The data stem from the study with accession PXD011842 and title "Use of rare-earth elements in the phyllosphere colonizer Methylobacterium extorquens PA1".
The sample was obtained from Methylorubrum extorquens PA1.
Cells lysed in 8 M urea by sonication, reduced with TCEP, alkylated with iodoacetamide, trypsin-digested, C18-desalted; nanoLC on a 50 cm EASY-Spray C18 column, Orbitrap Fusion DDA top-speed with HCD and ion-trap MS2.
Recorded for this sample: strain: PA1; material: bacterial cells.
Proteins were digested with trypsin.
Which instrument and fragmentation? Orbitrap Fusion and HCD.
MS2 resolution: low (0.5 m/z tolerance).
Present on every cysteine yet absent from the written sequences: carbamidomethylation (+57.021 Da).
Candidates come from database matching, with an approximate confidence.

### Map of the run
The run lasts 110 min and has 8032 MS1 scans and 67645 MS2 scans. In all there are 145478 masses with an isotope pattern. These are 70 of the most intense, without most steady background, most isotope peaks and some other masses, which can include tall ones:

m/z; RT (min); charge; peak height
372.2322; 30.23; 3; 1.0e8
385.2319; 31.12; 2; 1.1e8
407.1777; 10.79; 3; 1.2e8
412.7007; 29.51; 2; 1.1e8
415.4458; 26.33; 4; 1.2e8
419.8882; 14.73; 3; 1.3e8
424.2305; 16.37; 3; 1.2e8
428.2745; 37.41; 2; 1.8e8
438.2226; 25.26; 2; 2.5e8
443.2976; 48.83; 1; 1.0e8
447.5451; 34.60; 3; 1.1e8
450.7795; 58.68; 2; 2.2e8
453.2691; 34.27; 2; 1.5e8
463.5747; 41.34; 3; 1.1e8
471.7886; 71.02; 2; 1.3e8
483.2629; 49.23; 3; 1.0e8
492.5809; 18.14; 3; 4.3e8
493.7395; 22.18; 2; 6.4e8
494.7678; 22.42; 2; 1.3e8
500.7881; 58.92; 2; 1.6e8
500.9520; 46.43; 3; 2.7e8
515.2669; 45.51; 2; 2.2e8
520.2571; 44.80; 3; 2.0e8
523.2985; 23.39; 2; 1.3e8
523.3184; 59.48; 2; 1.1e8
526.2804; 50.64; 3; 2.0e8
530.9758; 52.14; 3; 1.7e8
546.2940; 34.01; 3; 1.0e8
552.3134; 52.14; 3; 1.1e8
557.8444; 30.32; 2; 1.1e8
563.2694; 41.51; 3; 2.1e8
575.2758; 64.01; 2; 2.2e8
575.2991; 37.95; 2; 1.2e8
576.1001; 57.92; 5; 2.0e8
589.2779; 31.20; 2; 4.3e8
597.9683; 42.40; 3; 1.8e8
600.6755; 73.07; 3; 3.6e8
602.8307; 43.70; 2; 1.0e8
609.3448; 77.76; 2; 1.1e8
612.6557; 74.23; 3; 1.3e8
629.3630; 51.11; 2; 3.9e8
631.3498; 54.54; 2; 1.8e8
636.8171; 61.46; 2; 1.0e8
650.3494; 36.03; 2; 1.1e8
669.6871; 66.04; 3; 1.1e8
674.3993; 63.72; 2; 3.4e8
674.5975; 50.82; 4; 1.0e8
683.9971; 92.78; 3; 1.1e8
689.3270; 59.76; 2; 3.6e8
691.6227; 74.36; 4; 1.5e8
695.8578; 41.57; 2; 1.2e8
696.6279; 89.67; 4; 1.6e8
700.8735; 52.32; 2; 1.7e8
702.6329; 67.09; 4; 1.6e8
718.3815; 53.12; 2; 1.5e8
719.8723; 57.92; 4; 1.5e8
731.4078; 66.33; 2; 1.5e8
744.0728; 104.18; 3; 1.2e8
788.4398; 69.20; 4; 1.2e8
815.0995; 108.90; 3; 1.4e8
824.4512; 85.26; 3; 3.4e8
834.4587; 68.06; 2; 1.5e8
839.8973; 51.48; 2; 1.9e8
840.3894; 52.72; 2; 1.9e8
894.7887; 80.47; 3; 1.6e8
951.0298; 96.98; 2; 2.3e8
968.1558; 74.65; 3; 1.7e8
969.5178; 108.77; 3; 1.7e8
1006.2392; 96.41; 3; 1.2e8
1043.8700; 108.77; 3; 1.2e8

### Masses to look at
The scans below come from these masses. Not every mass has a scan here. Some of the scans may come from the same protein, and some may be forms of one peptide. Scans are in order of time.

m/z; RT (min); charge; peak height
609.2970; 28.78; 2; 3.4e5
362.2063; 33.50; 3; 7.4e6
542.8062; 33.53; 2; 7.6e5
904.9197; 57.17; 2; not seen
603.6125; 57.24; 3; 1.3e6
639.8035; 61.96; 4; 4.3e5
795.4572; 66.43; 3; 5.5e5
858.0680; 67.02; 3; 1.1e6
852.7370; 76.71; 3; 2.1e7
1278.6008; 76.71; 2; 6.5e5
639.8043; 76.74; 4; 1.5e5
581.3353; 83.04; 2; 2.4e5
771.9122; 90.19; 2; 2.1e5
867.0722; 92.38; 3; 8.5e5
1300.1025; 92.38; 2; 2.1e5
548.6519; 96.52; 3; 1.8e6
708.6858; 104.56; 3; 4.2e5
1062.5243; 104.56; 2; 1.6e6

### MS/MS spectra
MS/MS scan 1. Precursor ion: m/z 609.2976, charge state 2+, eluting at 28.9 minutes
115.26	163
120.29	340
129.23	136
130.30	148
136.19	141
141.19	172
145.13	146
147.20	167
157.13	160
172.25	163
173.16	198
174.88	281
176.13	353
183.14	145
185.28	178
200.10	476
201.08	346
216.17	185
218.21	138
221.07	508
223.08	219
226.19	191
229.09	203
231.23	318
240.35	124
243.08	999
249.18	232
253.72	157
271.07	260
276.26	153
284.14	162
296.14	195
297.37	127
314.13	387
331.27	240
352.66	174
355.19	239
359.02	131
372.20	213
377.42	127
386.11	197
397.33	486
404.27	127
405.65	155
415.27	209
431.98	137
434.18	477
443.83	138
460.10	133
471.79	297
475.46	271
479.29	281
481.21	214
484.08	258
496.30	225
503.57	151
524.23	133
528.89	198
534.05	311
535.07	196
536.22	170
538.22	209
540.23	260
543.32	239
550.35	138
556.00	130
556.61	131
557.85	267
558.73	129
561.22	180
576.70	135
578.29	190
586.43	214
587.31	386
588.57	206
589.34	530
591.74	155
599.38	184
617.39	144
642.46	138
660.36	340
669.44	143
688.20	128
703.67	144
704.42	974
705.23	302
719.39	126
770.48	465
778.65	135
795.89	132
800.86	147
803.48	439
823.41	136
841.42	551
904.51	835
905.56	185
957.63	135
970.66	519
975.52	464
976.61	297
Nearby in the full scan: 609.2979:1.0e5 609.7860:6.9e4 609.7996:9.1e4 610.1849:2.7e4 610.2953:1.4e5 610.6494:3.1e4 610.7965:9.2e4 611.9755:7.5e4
Putative peptide: [Carbamyl]-AQATVDNAQTR (confidence 85%)
Source protein: DUF4170 domain-containing protein (BK022_12385, A0A1S1P095, Methylorubrum extorquens)
Annotation: 243.08 [b2] | 704.42 [y6] | 904.51 [y8] | 589.34 [y5] | 975.52 [y9] | 803.48 [y7] | 314.13 [b3] | 705.23 [y6 isotope] | 976.61 [y9 isotope] | 496.30 [b5-18] | 415.27 [b4] | 296.14 [b3-18] | 226.19 [b2-17] | 905.56 [y8 isotope] | 157.13 [y1-18] | 276.26 [y2] | 404.27 [y3]

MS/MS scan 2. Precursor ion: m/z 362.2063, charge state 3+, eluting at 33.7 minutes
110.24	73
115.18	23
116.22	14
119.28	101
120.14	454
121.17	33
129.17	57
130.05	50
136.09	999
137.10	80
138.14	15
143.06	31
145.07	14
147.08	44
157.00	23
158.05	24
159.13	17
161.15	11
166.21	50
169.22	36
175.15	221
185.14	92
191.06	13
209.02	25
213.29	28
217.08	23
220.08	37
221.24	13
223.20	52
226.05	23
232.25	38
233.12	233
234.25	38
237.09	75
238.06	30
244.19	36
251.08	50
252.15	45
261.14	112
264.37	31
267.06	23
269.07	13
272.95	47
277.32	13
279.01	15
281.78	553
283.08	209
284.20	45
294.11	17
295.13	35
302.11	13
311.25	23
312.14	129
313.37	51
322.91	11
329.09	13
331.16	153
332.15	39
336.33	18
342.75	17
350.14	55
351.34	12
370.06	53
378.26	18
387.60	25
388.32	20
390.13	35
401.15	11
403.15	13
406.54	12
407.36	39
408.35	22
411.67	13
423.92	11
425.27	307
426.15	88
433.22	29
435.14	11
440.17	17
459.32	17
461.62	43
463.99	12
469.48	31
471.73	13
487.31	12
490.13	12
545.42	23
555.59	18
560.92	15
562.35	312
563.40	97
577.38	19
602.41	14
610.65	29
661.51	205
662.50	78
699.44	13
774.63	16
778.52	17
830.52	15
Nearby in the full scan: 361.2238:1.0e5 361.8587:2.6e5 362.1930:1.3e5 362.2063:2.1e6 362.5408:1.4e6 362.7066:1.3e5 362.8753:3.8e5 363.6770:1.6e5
Putative peptide: YFIVHLHR (confidence 99%)
Source protein: DUF4170 domain-containing protein (BK022_12385, A0A1S1P095, Methylorubrum extorquens)
Annotation: 136.09 [imm(Y)] | 281.78 [y4^2] | 120.14 [imm(F)] | 562.35 [y4] | 425.27 [y3] | 175.15 [y1] | 283.08 [a2] | 661.51 [y5] | 331.16 [y5^2 or b5^2] | 312.14 [y2] | 563.40 [y4 isotope] | 426.15 [y3 isotope] | 662.50 [y5 isotope] | 295.13 [y2-17] | 311.25 [b2]

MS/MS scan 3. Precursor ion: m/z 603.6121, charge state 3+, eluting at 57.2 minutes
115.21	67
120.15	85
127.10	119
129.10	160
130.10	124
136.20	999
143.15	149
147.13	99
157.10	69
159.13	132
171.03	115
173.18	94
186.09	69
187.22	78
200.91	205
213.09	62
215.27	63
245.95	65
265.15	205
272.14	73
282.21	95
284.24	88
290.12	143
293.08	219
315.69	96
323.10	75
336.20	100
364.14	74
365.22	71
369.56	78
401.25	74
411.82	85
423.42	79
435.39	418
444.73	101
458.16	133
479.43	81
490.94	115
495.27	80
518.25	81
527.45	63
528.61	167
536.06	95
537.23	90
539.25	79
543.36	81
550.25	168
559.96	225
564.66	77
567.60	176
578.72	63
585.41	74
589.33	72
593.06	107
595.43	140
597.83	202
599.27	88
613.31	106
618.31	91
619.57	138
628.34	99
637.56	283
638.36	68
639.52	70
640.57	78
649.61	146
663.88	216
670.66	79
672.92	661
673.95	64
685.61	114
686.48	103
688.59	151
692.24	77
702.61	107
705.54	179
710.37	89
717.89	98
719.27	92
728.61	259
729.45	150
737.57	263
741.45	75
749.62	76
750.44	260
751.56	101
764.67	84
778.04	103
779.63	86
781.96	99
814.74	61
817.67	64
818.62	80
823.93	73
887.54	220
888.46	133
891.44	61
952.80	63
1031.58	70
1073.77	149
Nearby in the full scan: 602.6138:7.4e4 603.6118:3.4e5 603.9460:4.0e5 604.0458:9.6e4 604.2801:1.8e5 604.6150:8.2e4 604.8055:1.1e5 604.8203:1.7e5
Putative peptide: GDYEAAEWHTAVNFAK (confidence 99%)
Source protein: DUF3775 domain-containing protein (BK022_18110, A0A1S1P395, Methylorubrum extorquens)
Annotation: 136.20 [imm(Y)] | 672.92 [y12^2] | 435.39 [y8-18^2] | 637.56 [y11^2] | 737.57 [y13^2] | 750.44 [y7] | 887.54 [y8] | 597.83 [precursor-18^3] | 1073.77 [y9] | 649.61 [y6] | 888.46 [y8 isotope] | 159.13 [imm(W)] | 444.73 [y8^2] | 751.56 [y7 isotope] | 336.20 [b3] | 147.13 [y1] | 173.18 [b2] | 120.15 [imm(F)] | 479.43 [y4] | 518.25 [b5-18] | 589.33 [b6-18]

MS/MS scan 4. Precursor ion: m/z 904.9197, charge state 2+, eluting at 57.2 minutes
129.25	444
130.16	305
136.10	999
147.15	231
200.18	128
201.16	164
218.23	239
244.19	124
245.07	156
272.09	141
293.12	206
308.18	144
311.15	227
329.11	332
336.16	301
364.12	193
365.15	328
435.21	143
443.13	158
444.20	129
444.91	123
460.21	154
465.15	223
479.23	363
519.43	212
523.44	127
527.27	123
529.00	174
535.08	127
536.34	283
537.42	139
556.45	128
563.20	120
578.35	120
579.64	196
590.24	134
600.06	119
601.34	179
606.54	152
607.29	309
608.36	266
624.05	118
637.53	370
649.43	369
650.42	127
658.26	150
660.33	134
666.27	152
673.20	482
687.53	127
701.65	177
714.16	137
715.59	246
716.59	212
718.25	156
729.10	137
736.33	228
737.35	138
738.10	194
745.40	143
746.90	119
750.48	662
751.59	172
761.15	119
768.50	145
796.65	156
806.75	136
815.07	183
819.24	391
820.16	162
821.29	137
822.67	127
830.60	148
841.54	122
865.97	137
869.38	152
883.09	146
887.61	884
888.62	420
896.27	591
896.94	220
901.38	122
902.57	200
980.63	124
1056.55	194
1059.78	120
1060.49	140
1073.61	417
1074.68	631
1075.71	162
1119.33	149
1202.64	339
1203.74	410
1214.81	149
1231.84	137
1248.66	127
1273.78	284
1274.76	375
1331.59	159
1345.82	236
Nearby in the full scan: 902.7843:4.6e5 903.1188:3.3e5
Same neutral mass as scan 3, at another charge and at about the same time. Shared peaks include scan 3's y1, y4, y6, y7, y8, y9, y11^2 and y12^2.
Putative peptide: GDYEAAEWHTAVNFAK (confidence 99%)
Source protein: DUF3775 domain-containing protein (BK022_18110, A0A1S1P395, Methylorubrum extorquens)
Annotation: 136.10 [imm(Y)] | 887.61 [y8] | 750.48 [y7] | 896.27 [precursor-18^2] | 673.20 [y12^2] | 129.25 [y1-18] | 888.62 [y8 isotope] | 1073.61 [y9] | 819.24 [y14^2] | 637.53 [y11^2] | 649.43 [y6] | 479.23 [y4] | 1202.64 [y10] | 365.15 [y3] | 607.29 [b6] | 336.16 [b3] | 1273.78 [y11] | 536.34 [b5] | 218.23 [y2] | 147.15 [y1] | 736.33 [b7] | 465.15 [b4] | 1056.55 [y9-17] | 751.59 [y7 isotope] | 201.16 [y2-17] | 718.25 [b7-18] | 308.18 [a3] | 737.35 [b7 isotope] | 200.18 [y2-18] | 650.42 [y6 isotope] | 578.35 [y5]

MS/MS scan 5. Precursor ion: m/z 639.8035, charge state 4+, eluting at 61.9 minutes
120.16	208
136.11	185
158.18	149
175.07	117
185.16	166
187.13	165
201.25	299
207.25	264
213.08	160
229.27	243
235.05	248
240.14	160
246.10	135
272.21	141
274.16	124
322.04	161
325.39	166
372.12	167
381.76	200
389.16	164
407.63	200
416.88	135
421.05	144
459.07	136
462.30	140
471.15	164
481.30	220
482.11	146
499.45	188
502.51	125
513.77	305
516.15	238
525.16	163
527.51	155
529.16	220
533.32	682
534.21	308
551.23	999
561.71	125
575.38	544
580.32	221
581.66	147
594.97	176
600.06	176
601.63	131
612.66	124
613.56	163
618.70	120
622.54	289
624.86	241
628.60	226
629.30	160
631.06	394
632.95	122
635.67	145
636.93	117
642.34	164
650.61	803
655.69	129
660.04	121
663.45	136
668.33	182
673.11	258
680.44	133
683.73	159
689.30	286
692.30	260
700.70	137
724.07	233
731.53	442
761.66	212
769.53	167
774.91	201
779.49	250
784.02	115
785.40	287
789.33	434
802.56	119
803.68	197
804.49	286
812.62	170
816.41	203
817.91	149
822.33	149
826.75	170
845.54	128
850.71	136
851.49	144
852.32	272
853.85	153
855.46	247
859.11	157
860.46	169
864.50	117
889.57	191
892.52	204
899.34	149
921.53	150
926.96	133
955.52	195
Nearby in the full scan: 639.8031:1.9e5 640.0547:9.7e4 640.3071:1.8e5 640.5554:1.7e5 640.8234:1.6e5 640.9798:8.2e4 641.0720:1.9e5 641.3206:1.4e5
Putative peptide: YALGEGIEKEEGPDFAAEVASMSR (confidence 99%)
Source protein: Elongation factor Ts (tsf, A9W4G4, Methylorubrum extorquens)
Annotation: 551.23 [y5] | 575.38 [y16^3] | 789.33 [y15-18^2] | 235.05 [b2] | 889.57 [b17^2] | 926.96 [y17^2] | 175.07 [y1]

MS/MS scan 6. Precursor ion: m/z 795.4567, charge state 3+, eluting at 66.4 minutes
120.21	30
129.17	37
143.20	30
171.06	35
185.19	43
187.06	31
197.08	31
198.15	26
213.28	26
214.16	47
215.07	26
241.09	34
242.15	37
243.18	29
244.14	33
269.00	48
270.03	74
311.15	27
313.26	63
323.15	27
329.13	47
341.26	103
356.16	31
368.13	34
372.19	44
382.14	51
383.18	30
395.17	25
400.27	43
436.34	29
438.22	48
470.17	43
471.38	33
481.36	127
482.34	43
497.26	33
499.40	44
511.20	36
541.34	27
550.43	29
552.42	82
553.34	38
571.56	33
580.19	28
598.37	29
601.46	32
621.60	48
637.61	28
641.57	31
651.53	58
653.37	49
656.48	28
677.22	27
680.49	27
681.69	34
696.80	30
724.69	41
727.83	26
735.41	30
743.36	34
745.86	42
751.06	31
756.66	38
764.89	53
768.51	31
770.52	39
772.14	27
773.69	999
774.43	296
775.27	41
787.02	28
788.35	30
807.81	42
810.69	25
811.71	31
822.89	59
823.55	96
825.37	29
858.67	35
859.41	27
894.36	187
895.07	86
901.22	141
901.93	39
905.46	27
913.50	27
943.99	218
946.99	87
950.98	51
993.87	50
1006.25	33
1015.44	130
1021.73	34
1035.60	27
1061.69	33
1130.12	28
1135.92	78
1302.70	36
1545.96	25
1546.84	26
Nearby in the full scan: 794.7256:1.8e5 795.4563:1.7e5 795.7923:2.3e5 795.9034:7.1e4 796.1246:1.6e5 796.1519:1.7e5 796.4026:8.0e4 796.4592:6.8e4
Putative peptide: AGGTLVVAAVPPLGEGKVEGAPVAPK (confidence 99%)
Source protein: Putative L,D-transpeptidase catalytic domain (YkuD) (TK0001_6043, A0A2N9AZ53, Methylorubrum extorquens)
Annotation: 773.69 [y16^2] | 943.99 [y20^2] | 894.36 [y19^2] | 1015.44 [b12-18] | 481.36 [b6-18] | 499.40 [b6] | 482.34 [b6-18 isotope] | 400.27 [b5] | 511.20 [y5] | 858.67 [y18^2] | 244.14 [y2] | 768.51 [y8] | 598.37 [b7] | 1546.84 [y16 isotope] | 1545.96 [y16]

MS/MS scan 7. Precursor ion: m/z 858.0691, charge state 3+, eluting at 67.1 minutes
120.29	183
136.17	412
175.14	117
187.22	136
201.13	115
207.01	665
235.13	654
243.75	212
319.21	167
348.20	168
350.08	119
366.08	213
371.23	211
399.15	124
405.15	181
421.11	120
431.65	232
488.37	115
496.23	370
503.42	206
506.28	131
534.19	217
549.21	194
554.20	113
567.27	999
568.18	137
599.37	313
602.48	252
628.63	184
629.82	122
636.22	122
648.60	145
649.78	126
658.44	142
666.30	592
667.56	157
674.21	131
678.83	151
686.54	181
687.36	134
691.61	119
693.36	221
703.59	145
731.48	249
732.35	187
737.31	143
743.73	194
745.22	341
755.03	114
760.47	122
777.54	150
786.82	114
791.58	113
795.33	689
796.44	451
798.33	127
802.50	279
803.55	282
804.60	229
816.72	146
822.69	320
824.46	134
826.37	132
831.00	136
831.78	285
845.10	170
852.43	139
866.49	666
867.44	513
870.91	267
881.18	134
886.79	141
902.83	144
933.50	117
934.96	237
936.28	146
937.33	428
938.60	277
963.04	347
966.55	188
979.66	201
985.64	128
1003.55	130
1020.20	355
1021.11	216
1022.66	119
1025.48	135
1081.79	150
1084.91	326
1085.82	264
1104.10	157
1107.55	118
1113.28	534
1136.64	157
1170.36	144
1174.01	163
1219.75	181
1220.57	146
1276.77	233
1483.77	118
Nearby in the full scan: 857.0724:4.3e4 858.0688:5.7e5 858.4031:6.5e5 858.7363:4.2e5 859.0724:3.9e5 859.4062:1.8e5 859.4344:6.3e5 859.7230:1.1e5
Against scan 5, this peptide measures about 16.00 Da heavier. Recurring here: that scan's b2 and y1. Shifted by that mass, divided by the ion's charge: that scan's y5 to 567.27, y17^2 to 934.96.
Putative peptide: YALGEGIEKEEGPDFAAEVASM[Oxidation]SR (confidence 99%)
Source protein: Elongation factor Ts (tsf, A9W4G4, Methylorubrum extorquens)
Annotation: 567.27 [y5] | 795.33 [y7] | 866.49 [y8] | 207.01 [a2] | 235.13 [b2] | 666.30 [y6] | 1113.28 [y21^2] | 796.44 [y7 isotope] | 937.33 [y9] | 136.17 [imm(Y)] | 496.23 [y4] | 1020.20 [y19^2] | 745.22 [b14^2] | 1084.91 [y20^2] | 934.96 [y17^2] | 534.19 [b5] | 549.21 [y5-18] | 405.15 [b4] | 845.10 [b16-18^2] | 348.20 [b3] | 568.18 [y5 isotope] | 506.28 [a5] | 1003.55 [b19^2] | 933.50 [a9] | 175.14 [y1]

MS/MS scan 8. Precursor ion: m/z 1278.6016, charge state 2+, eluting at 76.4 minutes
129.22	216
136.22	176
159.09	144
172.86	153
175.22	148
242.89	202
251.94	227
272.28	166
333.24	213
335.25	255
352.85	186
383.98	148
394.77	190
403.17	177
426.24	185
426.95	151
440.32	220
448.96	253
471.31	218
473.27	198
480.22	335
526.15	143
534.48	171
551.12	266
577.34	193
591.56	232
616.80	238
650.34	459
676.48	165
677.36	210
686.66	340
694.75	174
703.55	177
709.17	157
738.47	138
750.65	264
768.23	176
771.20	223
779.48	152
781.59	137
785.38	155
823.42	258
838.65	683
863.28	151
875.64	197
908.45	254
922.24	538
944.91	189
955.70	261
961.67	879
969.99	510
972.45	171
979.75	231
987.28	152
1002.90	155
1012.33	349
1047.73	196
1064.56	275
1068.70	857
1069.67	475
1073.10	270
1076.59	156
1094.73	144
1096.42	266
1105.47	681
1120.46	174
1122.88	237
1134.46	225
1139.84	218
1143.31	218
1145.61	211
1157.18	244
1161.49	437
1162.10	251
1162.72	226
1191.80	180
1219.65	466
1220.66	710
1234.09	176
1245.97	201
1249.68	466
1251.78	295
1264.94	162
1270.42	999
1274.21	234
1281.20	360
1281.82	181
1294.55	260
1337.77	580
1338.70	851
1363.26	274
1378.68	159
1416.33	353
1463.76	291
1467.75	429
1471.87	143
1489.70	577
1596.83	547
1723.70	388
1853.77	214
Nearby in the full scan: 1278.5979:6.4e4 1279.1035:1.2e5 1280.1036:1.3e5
Relative to scan 7, this peptide measures about 16.00 Da lighter. Shared peaks include scan 7's b5 and y1. Shifted by that mass, divided by the ion's charge: that scan's y4 to 480.22, y5 to 551.12, y6 to 650.34, y7 to 779.48, y19^2 to 1012.33.
Putative peptide: YALGEGIEKEEGPDFAAEVASMSR (confidence 99%)
Source protein: Elongation factor Ts (tsf, A9W4G4, Methylorubrum extorquens)
Annotation: 961.67 [b9] | 1068.70 [y10] | 1105.47 [y21^2] | 1337.77 [y13] | 1069.67 [y10 isotope] | 1219.65 [b11] | 650.34 [y6] | 1161.49 [y22^2] | 1723.70 [y16] | 1012.33 [y19^2] | 480.22 [y4] | 551.12 [y5] | 591.56 [b6] | 1191.80 [b23^2 or a11] | 534.48 [b5] | 676.48 [a7] | 1076.59 [y20^2] | 779.48 [y7] | 175.22 [y1]

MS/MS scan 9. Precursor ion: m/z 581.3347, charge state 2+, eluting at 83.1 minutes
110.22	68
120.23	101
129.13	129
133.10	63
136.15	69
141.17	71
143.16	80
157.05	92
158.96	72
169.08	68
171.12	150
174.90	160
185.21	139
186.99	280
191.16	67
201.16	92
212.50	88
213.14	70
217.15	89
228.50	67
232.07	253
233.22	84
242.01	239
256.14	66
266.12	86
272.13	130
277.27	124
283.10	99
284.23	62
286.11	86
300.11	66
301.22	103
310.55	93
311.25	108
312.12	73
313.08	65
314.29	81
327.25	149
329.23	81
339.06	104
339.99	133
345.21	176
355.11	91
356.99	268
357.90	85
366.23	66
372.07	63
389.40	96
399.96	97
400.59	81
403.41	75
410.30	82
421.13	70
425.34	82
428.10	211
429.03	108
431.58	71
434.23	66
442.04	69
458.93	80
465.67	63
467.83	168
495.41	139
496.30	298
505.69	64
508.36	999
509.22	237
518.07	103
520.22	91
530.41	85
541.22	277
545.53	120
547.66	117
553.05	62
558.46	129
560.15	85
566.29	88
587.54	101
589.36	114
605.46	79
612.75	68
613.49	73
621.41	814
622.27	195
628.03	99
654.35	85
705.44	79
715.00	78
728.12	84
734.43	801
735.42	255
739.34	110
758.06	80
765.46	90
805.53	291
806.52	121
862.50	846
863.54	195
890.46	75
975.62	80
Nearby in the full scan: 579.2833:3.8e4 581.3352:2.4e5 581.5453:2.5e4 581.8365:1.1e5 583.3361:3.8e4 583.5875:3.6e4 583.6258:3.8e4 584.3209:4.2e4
Putative peptide: ADLGALLYIGR (confidence 99%)
Source protein: DUF3775 domain-containing protein (BK022_18110, A0A1S1P395, Methylorubrum extorquens)
Annotation: 508.36 [y4] | 862.50 [y8] | 621.41 [y5] | 734.43 [y6] | 805.53 [y7] | 186.99 [b2] | 541.22 [b6] | 356.99 [b4] | 735.42 [y6 isotope] | 232.07 [y2] | 509.22 [y4 isotope] | 428.10 [b5] | 863.54 [y8 isotope] | 622.27 [y5 isotope] | 345.21 [y3] | 174.90 [y1] | 327.25 [y3-18] | 272.13 [a3] | 806.52 [y7 isotope] | 311.25 [y5^2] | 339.06 [b4-18] | 157.05 [y1-18] | 357.90 [b4 isotope] | 654.35 [b7] | 329.23 [a4] | 975.62 [y9] | 403.41 [y7^2] | 158.96 [a2] | 136.15 [imm(Y)] | 169.08 [b2-18] | 300.11 [b3]

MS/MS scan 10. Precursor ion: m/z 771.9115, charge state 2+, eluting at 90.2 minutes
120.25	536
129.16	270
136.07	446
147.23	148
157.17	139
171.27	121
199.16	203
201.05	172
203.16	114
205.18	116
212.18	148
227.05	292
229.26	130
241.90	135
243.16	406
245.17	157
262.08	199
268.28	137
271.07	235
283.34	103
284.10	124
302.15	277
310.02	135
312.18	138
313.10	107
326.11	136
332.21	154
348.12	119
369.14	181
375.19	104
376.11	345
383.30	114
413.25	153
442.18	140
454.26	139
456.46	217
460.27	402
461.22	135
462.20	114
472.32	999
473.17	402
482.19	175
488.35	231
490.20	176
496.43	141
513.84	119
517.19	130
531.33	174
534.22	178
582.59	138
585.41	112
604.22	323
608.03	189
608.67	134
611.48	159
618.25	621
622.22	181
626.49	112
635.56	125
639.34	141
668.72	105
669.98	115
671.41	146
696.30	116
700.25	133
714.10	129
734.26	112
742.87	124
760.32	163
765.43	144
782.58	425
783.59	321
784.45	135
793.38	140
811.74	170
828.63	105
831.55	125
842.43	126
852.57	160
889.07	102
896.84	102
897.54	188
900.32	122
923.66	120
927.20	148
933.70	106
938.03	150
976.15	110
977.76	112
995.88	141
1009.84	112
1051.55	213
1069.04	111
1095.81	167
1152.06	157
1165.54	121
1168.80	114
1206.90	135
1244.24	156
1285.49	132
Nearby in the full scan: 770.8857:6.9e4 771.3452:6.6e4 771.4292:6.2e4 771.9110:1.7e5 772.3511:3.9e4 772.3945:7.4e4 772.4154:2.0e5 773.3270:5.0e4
Putative peptide: DLFSALNPNVPLDK (confidence 99%)
Source protein: Putative L,D-transpeptidase catalytic domain (YkuD) (TK0001_6043, A0A2N9AZ53, Methylorubrum extorquens)
Annotation: 472.32 [y4] | 120.25 [imm(F)] | 782.58 [y7] | 473.17 [y4 isotope] | 376.11 [b3] | 262.08 [y2] | 534.22 [b5] | 201.05 [a2] | 454.26 [y4-18] | 348.12 [a3] | 375.19 [y3]

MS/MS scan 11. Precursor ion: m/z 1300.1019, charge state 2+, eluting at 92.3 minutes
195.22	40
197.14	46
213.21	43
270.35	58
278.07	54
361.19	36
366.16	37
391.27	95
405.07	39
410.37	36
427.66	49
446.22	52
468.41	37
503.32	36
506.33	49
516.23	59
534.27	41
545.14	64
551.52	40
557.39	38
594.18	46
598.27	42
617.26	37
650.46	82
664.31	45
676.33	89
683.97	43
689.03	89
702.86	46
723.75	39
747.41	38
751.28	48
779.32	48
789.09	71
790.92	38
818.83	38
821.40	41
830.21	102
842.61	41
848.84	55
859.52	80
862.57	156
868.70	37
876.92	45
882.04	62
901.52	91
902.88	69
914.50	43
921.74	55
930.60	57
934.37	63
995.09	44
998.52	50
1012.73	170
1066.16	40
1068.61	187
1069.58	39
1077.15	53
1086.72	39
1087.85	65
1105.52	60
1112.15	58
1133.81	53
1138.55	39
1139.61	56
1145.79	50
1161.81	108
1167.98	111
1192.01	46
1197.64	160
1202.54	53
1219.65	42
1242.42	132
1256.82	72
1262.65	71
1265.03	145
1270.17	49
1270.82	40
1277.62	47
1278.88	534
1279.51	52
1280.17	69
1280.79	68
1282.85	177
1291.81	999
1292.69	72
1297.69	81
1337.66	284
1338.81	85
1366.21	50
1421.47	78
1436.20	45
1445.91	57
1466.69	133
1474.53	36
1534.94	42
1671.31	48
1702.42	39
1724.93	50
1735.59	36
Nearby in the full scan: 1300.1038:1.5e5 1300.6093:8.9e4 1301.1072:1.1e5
Against scan 8, the neutral mass is about 43.00 Da heavier. The peaks in common include that scan's y6, y7, y10, y13 and y22^2.
Putative peptide: [Carbamyl]-YALGEGIEKEEGPDFAAEVASMSR (confidence 85%)
Source protein: Elongation factor Ts (tsf, A9W4G4, Methylorubrum extorquens)
Annotation: 1337.66 [y13] | 1068.61 [y10] | 862.57 [y16^2] | 1466.69 [y14] | 1161.81 [y22^2] | 391.27 [b3] | 1338.81 [y13 isotope] | 650.46 [y6] | 1280.79 [y12] | 779.32 [y7] | 534.27 [y5-17] | 1069.58 [y10 isotope] | 747.41 [b7]

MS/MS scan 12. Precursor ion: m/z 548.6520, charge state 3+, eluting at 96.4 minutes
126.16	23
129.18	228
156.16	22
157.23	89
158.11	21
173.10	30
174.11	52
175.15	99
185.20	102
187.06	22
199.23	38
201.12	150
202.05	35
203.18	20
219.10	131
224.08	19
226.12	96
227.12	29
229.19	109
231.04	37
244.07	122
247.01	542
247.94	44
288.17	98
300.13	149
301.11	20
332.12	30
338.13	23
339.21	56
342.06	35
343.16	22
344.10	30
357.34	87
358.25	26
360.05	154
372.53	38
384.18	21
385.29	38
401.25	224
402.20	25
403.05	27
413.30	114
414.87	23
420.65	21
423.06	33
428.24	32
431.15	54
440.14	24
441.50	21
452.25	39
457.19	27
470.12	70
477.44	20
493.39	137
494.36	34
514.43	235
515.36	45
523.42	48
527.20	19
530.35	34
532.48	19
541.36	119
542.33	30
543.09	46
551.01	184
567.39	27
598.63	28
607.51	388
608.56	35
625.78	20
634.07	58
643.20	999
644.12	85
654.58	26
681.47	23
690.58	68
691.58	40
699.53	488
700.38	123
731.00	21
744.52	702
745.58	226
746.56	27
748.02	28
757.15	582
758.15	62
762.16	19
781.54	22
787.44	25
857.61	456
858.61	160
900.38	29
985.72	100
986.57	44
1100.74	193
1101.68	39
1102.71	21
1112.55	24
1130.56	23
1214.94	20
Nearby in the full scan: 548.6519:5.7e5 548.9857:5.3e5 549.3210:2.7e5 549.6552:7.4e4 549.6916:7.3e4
Putative peptide: MDIALDKITEIILR (confidence 99%)
Source protein: DUF3775 domain-containing protein (BK022_18110, A0A1S1P395, Methylorubrum extorquens)
Annotation: 643.20 [y11^2 or y5] | 744.52 [y6] | 757.15 [y13^2] | 247.01 [b2] | 699.53 [y12^2] | 857.61 [y7] | 607.51 [y10^2] | 514.43 [y4] | 745.58 [y6 isotope] | 401.25 [y3] | 1100.74 [y9] | 551.01 [y9^2] | 858.61 [y7 isotope] | 360.05 [b3] | 201.12 [y3^2] | 493.39 [y8^2] | 219.10 [a2] | 413.30 [b4-18] | 229.19 [b2-18] | 985.72 [y8] | 175.15 [y1] | 288.17 [y2] | 157.23 [y1-18] | 431.15 [b4] | 515.36 [y4 isotope] | 986.57 [y8 isotope] | 1101.68 [y9 isotope] | 332.12 [a3] | 900.38 [b8] | 787.44 [b7] | 402.20 [y3 isotope] | 1130.56 [b10]

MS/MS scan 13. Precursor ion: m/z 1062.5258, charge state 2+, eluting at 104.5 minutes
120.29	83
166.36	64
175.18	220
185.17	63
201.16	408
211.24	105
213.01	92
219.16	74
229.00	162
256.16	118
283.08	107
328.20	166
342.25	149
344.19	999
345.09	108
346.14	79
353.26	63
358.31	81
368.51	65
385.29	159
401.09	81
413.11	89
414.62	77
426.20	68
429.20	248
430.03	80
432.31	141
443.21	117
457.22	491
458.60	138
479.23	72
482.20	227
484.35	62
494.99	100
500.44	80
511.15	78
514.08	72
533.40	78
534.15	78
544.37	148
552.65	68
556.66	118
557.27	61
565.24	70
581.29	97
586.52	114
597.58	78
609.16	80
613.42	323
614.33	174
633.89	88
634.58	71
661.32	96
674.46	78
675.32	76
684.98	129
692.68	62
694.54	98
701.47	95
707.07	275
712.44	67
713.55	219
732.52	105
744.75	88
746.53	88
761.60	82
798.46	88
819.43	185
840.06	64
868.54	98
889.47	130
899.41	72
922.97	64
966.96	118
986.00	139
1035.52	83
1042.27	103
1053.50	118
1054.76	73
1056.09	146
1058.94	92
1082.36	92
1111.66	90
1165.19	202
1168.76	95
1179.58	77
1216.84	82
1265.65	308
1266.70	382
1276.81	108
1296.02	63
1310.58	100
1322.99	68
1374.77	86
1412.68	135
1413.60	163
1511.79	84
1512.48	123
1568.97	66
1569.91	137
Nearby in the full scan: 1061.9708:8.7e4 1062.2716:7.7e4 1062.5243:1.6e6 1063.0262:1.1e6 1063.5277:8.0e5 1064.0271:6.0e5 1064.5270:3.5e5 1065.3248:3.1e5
Putative peptide: DLDIVGVFPDYASAQTAWR (confidence 99%)
Source protein: DUF4170 domain-containing protein (BK022_12385, A0A1S1P095, Methylorubrum extorquens)
Annotation: 344.19 [b3] | 457.22 [b4] | 201.16 [a2] | 613.42 [b6] | 1265.65 [y11] | 707.07 [y12^2] | 429.20 [a4] | 175.18 [y1] | 819.43 [y7] | 614.33 [b6 isotope] | 432.31 [y3] | 1412.68 [y12] | 211.24 [b2-18] | 732.52 [y6] | 661.32 [y5] | 1374.77 [b13-18] | 1511.79 [y13] | 1035.52 [y9-18] | 533.40 [y4] | 712.44 [b7]

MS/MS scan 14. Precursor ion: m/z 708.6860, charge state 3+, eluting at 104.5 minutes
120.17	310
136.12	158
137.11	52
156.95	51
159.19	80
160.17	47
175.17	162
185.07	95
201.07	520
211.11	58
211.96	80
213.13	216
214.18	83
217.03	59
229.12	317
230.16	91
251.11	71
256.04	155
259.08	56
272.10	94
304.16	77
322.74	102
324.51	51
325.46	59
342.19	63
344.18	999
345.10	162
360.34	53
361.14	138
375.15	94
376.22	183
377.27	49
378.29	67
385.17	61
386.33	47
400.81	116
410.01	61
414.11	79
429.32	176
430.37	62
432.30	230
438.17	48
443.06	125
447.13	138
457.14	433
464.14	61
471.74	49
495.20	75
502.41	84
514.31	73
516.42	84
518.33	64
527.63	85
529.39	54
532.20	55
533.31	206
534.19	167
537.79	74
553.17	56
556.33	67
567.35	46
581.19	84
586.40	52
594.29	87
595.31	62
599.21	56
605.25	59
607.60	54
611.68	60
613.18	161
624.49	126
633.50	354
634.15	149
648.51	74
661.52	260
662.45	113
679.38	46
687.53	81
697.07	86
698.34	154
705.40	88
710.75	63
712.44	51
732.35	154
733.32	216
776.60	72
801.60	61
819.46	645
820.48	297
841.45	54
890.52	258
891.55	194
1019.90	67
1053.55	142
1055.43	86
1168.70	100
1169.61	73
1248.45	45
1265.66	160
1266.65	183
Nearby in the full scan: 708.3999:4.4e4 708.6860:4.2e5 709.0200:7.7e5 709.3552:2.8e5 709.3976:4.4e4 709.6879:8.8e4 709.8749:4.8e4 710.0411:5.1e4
Same neutral mass as scan 13, at another charge and at about the same time. The peaks in common include scan 13's b4, b7, y1, y3, y4, y5, y7 and y11.
Putative peptide: DLDIVGVFPDYASAQTAWR (confidence 99%)
Source protein: DUF4170 domain-containing protein (BK022_12385, A0A1S1P095, Methylorubrum extorquens)
Annotation: 344.18 [b3] | 819.46 [y7] | 201.07 [a2] | 457.14 [b4] | 633.50 [y11^2] | 229.12 [b2] | 120.17 [imm(F)] | 820.48 [y7 isotope] | 661.52 [y5] | 890.52 [y8] | 432.30 [y3] | 533.31 [y4] | 429.32 [a4] | 175.17 [y1] | 1265.66 [y11] | 136.12 [imm(Y)] | 732.35 [y6 or b14^2] | 1053.55 [y9] | 361.14 [y2] | 624.49 [y11-18^2] | 662.45 [y5 isotope] | 1168.70 [y10] | 697.07 [b13^2] | 527.63 [y9^2 or b10-18^2] | 159.19 [imm(W)] | 1169.61 [y10 isotope] | 556.33 [b5] | 211.11 [b2-18] | 841.45 [b8-18] | 712.44 [b7]

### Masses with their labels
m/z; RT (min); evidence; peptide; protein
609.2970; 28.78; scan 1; [Carbamyl]-AQATVDNAQTR; DUF4170 domain-containing protein (A0A1S1P095)
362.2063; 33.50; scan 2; YFIVHLHR; DUF4170 domain-containing protein (A0A1S1P095)
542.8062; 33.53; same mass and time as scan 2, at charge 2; YFIVHLHR; DUF4170 domain-containing protein (A0A1S1P095)
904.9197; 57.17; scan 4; GDYEAAEWHTAVNFAK; DUF3775 domain-containing protein (A0A1S1P395)
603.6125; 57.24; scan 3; GDYEAAEWHTAVNFAK; DUF3775 domain-containing protein (A0A1S1P395)
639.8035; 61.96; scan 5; YALGEGIEKEEGPDFAAEVASMSR; tsf
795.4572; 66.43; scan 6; AGGTLVVAAVPPLGEGKVEGAPVAPK; Putative L,D-transpeptidase catalytic domain (YkuD) (A0A2N9AZ53)
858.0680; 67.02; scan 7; YALGEGIEKEEGPDFAAEVASM[Oxidation]SR; tsf
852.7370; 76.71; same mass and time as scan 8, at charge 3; YALGEGIEKEEGPDFAAEVASMSR; tsf
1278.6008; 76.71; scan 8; YALGEGIEKEEGPDFAAEVASMSR; tsf
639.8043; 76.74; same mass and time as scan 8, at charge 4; YALGEGIEKEEGPDFAAEVASMSR; tsf
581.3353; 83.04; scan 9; ADLGALLYIGR; DUF3775 domain-containing protein (A0A1S1P395)
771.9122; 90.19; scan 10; DLFSALNPNVPLDK; Putative L,D-transpeptidase catalytic domain (YkuD) (A0A2N9AZ53)
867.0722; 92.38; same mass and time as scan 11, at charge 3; [Carbamyl]-YALGEGIEKEEGPDFAAEVASMSR; tsf
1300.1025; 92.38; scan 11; [Carbamyl]-YALGEGIEKEEGPDFAAEVASMSR; tsf
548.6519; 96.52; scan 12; MDIALDKITEIILR; DUF3775 domain-containing protein (A0A1S1P395)
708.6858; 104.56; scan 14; DLDIVGVFPDYASAQTAWR; DUF4170 domain-containing protein (A0A1S1P095)
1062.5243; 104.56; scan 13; DLDIVGVFPDYASAQTAWR; DUF4170 domain-containing protein (A0A1S1P095)

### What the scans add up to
- Scans 1, 2, 13 and 14: 3 peptides of DUF4170 domain-containing protein (BK022_12385, A0A1S1P095, Methylorubrum extorquens). These scans cover residues 32-50 and 53-71 of its 75 residues.
- Scans 3, 4, 9 and 12: 3 peptides of DUF3775 domain-containing protein (BK022_18110, A0A1S1P395, Methylorubrum extorquens). These scans cover residues 1-14 and 67-93 of its 132 residues.
- Scans 6 and 10: 2 peptides of Putative L,D-transpeptidase catalytic domain (YkuD) (TK0001_6043, A0A2N9AZ53, Methylorubrum extorquens). These scans cover residues 193-232 of its 369 residues.